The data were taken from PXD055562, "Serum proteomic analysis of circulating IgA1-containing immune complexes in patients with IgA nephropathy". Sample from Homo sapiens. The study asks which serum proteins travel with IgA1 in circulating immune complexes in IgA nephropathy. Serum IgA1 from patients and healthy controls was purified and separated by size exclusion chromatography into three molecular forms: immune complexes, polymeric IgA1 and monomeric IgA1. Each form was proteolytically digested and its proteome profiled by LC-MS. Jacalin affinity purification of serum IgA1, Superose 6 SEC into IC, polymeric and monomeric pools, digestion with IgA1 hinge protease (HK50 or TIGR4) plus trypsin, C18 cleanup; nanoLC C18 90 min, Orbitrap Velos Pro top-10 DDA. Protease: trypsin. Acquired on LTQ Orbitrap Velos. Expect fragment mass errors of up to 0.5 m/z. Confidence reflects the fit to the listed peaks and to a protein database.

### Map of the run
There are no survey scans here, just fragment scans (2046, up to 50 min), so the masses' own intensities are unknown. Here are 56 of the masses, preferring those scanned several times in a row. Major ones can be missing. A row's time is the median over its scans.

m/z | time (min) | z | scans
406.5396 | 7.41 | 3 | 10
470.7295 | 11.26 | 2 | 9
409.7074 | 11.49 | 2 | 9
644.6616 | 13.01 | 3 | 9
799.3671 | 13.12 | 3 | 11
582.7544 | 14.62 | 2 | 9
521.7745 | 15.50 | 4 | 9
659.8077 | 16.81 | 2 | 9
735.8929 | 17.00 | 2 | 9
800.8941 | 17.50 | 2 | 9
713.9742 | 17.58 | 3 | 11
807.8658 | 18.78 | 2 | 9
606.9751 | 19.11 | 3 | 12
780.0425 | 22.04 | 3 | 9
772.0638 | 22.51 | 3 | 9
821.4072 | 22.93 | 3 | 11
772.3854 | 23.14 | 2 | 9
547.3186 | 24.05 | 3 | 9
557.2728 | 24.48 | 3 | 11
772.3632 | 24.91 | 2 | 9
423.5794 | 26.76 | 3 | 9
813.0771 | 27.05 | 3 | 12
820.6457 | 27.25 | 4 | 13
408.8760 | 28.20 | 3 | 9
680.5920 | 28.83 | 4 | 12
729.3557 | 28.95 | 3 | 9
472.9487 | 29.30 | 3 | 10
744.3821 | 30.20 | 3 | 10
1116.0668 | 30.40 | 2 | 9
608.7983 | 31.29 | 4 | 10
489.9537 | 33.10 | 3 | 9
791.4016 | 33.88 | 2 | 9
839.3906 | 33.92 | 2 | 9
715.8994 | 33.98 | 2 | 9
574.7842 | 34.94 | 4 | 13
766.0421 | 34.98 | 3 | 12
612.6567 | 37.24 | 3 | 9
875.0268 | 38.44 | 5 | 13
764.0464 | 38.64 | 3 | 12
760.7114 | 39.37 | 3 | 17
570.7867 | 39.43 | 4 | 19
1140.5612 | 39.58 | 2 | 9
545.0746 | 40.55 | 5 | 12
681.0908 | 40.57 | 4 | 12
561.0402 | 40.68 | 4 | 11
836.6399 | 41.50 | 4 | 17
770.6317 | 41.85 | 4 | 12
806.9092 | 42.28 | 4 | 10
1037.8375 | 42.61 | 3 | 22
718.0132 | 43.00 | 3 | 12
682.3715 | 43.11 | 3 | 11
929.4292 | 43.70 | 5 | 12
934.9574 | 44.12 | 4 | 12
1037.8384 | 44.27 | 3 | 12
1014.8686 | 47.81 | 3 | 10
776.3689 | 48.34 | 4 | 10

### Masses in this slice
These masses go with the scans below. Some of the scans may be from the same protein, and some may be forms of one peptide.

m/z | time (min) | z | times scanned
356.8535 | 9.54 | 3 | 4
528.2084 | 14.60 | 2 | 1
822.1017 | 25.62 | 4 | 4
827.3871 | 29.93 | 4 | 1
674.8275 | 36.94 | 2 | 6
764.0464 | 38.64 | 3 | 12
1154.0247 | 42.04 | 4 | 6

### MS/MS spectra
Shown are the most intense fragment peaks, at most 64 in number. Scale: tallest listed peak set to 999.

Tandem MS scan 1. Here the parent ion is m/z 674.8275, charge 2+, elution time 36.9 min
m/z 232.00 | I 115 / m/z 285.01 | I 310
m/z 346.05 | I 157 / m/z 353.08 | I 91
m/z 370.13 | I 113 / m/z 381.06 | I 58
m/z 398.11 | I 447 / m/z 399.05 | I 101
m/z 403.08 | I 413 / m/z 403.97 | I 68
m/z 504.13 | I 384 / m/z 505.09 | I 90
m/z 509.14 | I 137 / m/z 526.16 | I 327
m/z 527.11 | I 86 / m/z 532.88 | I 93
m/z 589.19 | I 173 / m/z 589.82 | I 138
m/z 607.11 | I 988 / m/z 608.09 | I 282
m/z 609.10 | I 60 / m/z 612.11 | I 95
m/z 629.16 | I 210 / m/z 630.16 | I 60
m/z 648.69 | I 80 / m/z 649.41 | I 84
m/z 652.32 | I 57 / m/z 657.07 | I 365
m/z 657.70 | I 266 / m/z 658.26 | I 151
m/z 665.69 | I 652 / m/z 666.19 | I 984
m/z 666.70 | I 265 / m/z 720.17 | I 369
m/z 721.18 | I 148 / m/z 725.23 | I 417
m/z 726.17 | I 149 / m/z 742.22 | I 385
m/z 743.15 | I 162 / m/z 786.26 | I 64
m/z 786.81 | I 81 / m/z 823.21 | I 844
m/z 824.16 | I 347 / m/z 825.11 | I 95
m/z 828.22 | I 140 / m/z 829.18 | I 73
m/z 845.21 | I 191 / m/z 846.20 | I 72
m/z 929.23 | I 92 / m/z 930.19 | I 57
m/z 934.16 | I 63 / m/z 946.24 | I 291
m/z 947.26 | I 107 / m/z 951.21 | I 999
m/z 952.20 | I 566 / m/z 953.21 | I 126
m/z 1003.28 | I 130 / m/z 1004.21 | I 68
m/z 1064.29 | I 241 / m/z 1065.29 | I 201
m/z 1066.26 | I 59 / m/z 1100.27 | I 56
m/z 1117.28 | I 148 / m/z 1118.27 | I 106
Identified fragments: 232.00 [y2] | 285.01 [b3] | 346.05 [y3] | 370.13 [a4] | 381.06 [b4-NH3] | 398.11 [b4] | 399.05 [b4 isotope] | 403.08 [y4] | 403.97 [y4 isotope] | 504.13 [y5] | 505.09 [y5 isotope] | 509.14 [b5-NH3] | 526.16 [b5] | 527.11 [b5 isotope] | 532.88 [y10^2] | 589.19 [y11^2 or y6-H2O] | 607.11 [y6] | 608.09 [y6 isotope] | 612.11 [b6-NH3] | 629.16 [b6] | 630.16 [b6 isotope] | 665.69 [precursor-H2O^2] | 720.17 [y7] | 721.18 [y7 isotope] | 725.23 [b7-NH3] | 726.17 [b7-NH3 isotope] | 742.22 [b7] | 743.15 [b7 isotope] | 823.21 [y8] | 824.16 [y8 isotope] | 828.22 [b8-NH3] | 829.18 [b8-NH3 isotope] | 845.21 [b8] | 846.20 [b8 isotope] | 929.23 [b9-NH3] | 930.19 [b9-NH3 isotope] | 934.16 [y9-NH3] | 946.24 [b9] | 947.26 [b9 isotope] | 951.21 [y9] | 952.20 [y9 isotope] | 1003.28 [b10] | 1004.21 [b10 isotope] | 1064.29 [y10] | 1065.29 [y10 isotope] | 1100.27 [b11-NH3] | 1117.28 [b11] | 1118.27 [b11 isotope]
Match: GNLLQCICTGNGR
Confidence: 0.99
Alternative assignments: -

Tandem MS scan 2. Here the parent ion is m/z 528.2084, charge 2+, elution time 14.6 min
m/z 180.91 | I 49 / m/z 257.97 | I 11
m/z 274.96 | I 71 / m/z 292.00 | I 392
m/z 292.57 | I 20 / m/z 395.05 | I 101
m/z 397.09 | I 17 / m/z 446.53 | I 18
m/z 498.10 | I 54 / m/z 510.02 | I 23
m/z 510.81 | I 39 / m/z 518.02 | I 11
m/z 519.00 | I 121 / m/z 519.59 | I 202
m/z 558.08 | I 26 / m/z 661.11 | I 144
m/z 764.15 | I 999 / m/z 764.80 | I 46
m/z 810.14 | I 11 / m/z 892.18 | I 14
Identified fragments: 274.96 [b2-NH3] | 292.00 [b2] | 395.05 [b3 or y3] | 498.10 [y4] | 519.00 [precursor-H2O^2] | 558.08 [b4] | 661.11 [y5 or b5] | 764.15 [y6] | 892.18 [y7]
Match: YQCYCYGR
Confidence: 0.99
Alternative assignments: -

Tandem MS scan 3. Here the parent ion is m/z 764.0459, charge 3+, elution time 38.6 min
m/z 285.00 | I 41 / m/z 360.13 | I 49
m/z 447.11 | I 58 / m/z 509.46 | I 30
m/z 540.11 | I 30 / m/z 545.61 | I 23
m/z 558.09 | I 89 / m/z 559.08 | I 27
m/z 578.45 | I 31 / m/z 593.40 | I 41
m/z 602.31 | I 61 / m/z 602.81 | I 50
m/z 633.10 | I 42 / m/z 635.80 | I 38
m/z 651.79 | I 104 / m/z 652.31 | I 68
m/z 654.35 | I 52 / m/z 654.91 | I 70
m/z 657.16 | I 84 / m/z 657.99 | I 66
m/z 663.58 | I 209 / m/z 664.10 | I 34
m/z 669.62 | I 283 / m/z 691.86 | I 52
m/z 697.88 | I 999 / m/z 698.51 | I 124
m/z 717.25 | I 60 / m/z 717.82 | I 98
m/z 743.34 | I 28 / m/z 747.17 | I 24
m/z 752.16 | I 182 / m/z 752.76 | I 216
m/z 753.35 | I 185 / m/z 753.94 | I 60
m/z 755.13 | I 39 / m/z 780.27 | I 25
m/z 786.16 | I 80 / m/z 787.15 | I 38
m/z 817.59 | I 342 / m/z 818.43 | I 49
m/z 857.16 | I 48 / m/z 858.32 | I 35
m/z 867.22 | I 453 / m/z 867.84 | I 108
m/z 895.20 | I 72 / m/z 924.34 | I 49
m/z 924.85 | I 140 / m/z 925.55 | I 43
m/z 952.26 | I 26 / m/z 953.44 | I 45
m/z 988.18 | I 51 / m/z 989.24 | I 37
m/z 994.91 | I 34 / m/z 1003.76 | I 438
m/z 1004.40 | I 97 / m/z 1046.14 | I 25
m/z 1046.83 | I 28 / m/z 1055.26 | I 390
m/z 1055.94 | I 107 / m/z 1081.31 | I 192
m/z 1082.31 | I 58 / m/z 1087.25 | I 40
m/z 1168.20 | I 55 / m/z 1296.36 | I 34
Identified fragments: 285.00 [y2] | 540.11 [y5-H2O] | 558.09 [y5] | 559.08 [y5 isotope] | 602.31 [b12^2] | 651.79 [b13^2] | 657.16 [y6] | 669.62 [b20^3] | 717.82 [b14^2] | 752.76 [b15^2] | 786.16 [y7] | 787.15 [y7 isotope] | 817.59 [b16^2] | 857.16 [y8] | 867.22 [b17^2] | 924.85 [b18^2] | 988.18 [y9] | 989.24 [y9 isotope] | 1003.76 [b20^2] | 1055.26 [b21^2] | 1087.25 [y10]
Match: LAGKPTHVNVSVVMAEVDGTCY
Confidence: 0.99
Alternative assignments: -

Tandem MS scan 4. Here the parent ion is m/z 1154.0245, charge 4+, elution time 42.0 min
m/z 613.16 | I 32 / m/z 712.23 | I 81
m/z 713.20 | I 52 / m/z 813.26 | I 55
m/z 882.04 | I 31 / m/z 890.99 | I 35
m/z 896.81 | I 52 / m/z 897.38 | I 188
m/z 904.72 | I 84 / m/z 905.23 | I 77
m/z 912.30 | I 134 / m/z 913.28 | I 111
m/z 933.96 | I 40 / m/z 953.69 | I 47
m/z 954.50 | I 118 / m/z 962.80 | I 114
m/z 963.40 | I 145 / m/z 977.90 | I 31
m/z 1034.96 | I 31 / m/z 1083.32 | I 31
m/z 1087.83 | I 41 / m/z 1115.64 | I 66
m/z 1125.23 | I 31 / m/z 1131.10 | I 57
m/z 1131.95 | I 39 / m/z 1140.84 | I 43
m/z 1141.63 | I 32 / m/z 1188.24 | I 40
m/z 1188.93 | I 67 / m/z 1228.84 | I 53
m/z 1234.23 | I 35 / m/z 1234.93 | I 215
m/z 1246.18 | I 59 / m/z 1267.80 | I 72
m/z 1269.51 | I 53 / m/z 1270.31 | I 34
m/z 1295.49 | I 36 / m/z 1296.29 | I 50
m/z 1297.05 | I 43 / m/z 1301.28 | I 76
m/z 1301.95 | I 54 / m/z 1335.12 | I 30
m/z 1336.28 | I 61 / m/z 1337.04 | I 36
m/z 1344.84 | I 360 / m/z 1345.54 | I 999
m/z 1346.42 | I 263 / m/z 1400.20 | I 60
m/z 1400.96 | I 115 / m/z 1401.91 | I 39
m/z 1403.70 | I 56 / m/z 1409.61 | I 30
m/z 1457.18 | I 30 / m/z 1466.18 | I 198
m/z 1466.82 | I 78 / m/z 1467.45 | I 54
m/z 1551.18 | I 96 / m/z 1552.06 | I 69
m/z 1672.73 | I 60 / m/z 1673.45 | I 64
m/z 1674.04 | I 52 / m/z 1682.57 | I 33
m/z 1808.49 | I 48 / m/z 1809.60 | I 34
Identified fragments: 712.23 [y11^2] | 904.72 [b8] | 912.30 [y14^2] | 963.40 [b16^2] | 1115.64 [b19^2] | 1345.54 [y22^2]
Match: VM(+15.99)SVCLRVELYGCLWRDCSM(+15.99)GVWASWQMVWWGWMTLGR
Confidence: 0.20
Alternative assignments: VM(+15.99)SVCLRVELYGCLWRDCSMGVWASWQMVWWGWM(+15.99)TLGR [0.05]; VM(+15.99)SVCLRVELYGCLWRDCSMGVWASWQM(+15.99)VWWGWMTLGR [0.05]
Same sequence; the site is what is uncertain.

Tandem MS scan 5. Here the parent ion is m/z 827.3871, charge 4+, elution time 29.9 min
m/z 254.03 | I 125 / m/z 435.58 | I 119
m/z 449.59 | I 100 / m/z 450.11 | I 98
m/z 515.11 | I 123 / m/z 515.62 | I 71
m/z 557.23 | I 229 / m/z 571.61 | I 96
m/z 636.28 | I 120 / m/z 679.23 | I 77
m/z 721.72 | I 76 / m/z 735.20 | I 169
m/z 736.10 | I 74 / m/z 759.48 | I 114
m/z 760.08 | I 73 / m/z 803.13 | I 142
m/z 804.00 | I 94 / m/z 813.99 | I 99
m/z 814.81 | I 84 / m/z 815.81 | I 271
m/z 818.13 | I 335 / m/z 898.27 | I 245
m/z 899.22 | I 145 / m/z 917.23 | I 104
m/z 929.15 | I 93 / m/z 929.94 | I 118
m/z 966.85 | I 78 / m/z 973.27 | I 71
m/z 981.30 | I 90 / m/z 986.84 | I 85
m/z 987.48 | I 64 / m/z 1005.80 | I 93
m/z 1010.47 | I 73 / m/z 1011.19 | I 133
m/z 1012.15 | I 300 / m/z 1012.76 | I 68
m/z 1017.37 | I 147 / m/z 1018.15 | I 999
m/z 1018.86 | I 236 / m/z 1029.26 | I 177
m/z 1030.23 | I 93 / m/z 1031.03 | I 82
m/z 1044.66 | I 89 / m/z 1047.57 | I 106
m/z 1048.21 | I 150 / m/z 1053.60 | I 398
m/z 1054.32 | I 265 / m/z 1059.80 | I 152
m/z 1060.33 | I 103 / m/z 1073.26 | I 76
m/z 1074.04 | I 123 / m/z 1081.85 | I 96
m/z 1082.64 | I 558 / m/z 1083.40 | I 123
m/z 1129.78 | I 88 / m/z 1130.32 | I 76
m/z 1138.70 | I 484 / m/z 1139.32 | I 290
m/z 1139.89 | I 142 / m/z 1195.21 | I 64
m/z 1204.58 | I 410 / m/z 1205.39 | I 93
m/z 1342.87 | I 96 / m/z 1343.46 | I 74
Identified fragments: 254.03 [b2] | 449.59 [b8^2] | 515.11 [b9^2] | 557.23 [y5] | 636.28 [b11^2] | 735.20 [b7] | 736.10 [b7 isotope] | 760.08 [y21^3] | 898.27 [b8] | 899.22 [b8 isotope] | 917.23 [y17^2 or b25^3] | 929.94 [y26^3] | 966.85 [y18^2] | 987.48 [b27^3] | 1018.15 [y19^2] | 1029.26 [b9] | 1030.23 [b9 isotope] | 1054.32 [b29^3] | 1074.04 [y20-H2O^2] | 1082.64 [y20^2] | 1139.32 [y21^2] | 1204.58 [y10] | 1205.39 [y10 isotope] | 1343.46 [y25^2]
Match: RPHETGGYMLECVCLGNGKGEWTCKPIAEK
Confidence: 0.90
Alternative assignments: -

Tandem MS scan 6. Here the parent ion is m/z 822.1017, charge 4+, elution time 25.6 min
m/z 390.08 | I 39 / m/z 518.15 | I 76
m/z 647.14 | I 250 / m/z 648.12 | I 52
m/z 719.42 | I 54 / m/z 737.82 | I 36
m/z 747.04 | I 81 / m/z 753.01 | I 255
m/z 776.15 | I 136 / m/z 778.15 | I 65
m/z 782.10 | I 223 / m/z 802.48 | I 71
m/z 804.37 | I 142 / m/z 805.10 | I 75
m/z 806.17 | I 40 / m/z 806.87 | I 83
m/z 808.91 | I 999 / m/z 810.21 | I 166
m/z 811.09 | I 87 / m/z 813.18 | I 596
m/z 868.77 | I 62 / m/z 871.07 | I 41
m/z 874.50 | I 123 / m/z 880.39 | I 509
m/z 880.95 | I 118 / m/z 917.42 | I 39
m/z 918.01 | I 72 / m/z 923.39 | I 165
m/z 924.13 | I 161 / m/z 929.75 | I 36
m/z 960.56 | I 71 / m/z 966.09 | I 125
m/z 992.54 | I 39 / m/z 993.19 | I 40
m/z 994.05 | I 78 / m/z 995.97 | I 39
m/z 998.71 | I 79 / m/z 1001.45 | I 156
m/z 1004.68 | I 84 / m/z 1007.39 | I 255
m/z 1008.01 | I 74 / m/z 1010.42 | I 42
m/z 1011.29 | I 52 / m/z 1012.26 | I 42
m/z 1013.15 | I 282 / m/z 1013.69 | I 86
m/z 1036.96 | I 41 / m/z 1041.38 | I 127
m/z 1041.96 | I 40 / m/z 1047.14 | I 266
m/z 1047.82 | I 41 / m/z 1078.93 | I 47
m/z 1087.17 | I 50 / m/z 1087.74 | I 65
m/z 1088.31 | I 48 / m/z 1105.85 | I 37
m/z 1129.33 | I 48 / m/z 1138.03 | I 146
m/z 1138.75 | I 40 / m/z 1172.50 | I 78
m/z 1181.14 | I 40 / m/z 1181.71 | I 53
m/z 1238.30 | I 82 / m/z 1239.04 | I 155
Identified fragments: 390.08 [y3] | 518.15 [y4] | 647.14 [y5] | 648.12 [y5 isotope] | 776.15 [a7] | 804.37 [b7] | 810.21 [y6] | 811.09 [y6 isotope] | 880.39 [b23^3] | 923.39 [b24^3] | 924.13 [y7] | 966.09 [b25^3] | 1004.68 [b26^3] | 1011.29 [y8] | 1012.26 [y8 isotope] | 1013.15 [y26^3] | 1036.96 [b18^2] | 1047.14 [b27^3] | 1138.03 [b20^2] | 1238.30 [b22^2]
Match: TFYSCTTEGRQDGHLWCSTTSNYEQDQK
Confidence: 0.99
Alternative assignments: -

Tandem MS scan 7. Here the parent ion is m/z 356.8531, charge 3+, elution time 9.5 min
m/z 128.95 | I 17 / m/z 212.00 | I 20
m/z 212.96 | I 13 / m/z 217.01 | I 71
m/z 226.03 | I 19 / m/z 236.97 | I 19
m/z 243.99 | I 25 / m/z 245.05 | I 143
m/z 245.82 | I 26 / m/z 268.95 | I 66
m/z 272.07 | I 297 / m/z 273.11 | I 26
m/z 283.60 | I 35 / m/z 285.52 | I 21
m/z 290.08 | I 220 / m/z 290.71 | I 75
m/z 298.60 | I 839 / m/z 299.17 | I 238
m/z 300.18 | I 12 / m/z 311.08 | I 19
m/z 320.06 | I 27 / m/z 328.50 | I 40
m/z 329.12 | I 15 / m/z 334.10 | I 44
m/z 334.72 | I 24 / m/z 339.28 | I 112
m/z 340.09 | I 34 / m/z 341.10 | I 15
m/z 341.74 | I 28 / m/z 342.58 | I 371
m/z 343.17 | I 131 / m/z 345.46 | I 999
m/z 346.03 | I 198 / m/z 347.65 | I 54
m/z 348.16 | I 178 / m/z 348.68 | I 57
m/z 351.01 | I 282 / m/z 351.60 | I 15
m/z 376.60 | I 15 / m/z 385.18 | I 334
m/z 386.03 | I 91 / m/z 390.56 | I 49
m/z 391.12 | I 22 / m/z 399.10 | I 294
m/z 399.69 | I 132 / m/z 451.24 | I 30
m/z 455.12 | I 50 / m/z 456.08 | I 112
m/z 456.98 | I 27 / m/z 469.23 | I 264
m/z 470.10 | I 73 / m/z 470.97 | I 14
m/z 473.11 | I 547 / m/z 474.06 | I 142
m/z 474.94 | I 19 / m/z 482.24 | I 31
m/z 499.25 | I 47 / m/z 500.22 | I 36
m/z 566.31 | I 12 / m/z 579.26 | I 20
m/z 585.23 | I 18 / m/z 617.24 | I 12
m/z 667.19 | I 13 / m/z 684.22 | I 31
Identified fragments: 272.07 [y2] | 342.58 [y6^2 or b7^2] | 351.01 [precursor-H2O^3] | 385.18 [y3 or b4] | 399.10 [b8^2]
Match: NVGNPSDLPR
Confidence: 0.95
Alternative assignments: -

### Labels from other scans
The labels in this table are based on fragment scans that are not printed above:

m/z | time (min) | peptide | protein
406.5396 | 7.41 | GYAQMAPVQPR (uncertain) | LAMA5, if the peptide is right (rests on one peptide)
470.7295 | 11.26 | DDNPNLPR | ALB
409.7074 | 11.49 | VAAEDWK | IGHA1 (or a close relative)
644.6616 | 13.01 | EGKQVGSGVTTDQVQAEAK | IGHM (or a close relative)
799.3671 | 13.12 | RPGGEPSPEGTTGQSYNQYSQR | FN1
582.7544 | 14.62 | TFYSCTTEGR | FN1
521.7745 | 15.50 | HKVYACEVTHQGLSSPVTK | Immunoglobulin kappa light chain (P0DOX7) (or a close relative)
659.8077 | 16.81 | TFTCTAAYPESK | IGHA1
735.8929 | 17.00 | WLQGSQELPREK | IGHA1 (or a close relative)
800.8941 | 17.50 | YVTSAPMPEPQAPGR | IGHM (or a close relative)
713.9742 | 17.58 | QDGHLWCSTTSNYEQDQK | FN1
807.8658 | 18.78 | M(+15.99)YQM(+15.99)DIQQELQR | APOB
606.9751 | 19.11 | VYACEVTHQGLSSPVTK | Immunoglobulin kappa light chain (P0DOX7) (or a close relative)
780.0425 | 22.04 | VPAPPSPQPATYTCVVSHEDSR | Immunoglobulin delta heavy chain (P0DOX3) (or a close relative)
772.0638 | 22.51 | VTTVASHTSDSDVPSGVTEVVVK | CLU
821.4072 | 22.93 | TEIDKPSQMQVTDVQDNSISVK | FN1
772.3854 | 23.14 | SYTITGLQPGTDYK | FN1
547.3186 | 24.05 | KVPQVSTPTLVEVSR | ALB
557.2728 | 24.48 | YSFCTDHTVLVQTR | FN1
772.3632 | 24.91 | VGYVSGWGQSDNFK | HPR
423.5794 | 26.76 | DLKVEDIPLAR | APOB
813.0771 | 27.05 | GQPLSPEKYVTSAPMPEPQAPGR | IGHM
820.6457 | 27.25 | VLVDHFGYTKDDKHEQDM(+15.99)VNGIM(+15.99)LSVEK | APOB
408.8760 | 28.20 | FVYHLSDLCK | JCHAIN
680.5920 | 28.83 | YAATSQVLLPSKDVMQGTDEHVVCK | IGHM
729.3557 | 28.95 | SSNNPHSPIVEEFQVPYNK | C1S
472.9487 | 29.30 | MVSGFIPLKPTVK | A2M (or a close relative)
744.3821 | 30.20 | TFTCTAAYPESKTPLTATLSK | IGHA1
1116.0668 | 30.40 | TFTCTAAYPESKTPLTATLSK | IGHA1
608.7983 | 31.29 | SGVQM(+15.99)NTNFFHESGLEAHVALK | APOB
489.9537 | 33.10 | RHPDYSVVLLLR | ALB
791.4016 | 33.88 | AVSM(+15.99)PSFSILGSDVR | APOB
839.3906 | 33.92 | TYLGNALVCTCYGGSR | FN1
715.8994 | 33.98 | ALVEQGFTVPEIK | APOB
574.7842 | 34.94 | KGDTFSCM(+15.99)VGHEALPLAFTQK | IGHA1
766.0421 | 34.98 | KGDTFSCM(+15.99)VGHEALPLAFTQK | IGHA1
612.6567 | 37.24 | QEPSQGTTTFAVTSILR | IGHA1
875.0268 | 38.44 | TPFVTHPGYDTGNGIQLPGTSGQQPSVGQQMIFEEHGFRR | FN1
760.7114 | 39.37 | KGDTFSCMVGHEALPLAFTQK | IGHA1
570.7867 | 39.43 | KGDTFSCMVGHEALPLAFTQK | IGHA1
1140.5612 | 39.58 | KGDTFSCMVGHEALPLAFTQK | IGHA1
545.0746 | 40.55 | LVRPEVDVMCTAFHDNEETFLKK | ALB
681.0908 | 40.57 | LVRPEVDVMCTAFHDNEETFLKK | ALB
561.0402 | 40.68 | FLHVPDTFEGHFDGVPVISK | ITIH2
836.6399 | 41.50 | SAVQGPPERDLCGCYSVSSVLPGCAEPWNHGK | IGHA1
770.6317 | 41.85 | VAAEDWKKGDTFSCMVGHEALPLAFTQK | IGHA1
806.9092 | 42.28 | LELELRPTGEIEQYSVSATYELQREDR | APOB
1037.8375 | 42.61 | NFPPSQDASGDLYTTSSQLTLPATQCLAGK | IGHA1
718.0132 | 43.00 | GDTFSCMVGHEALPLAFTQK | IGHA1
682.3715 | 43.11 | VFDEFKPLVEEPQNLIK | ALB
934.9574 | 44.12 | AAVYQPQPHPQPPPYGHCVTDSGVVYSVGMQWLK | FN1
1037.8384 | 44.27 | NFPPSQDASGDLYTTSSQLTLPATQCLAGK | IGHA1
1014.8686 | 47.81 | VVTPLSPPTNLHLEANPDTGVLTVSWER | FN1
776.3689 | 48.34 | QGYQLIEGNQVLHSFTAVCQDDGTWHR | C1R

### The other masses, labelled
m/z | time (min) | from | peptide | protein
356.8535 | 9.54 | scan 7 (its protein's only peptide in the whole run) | NVGNPSDLPR | ZNF440 (rests on one peptide)
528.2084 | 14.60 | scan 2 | YQCYCYGR | FN1
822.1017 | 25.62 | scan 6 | TFYSCTTEGRQDGHLWCSTTSNYEQDQK | FN1
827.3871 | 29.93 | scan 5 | RPHETGGYMLECVCLGNGKGEWTCKPIAEK | FN1
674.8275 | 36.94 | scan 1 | GNLLQCICTGNGR | FN1
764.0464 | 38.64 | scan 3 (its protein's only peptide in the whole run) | LAGKPTHVNVSVVMAEVDGTCY | IGHA1 (rests on one peptide)
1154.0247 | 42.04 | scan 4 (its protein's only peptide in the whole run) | VM(+15.99)SVCLRVELYGCLWRDCSM(+15.99)GVWASWQMVWWGWMTLGR (only a guess) | DDR1, if the peptide is right (rests on one peptide)
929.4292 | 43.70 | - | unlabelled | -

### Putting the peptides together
- Scans 1, 2, 5 and 6: 4 peptides of Fibronectin (FN1, P02751). These scans cover residues 156-185, 253-265, 370-397 and 585-592 of its 2477 residues.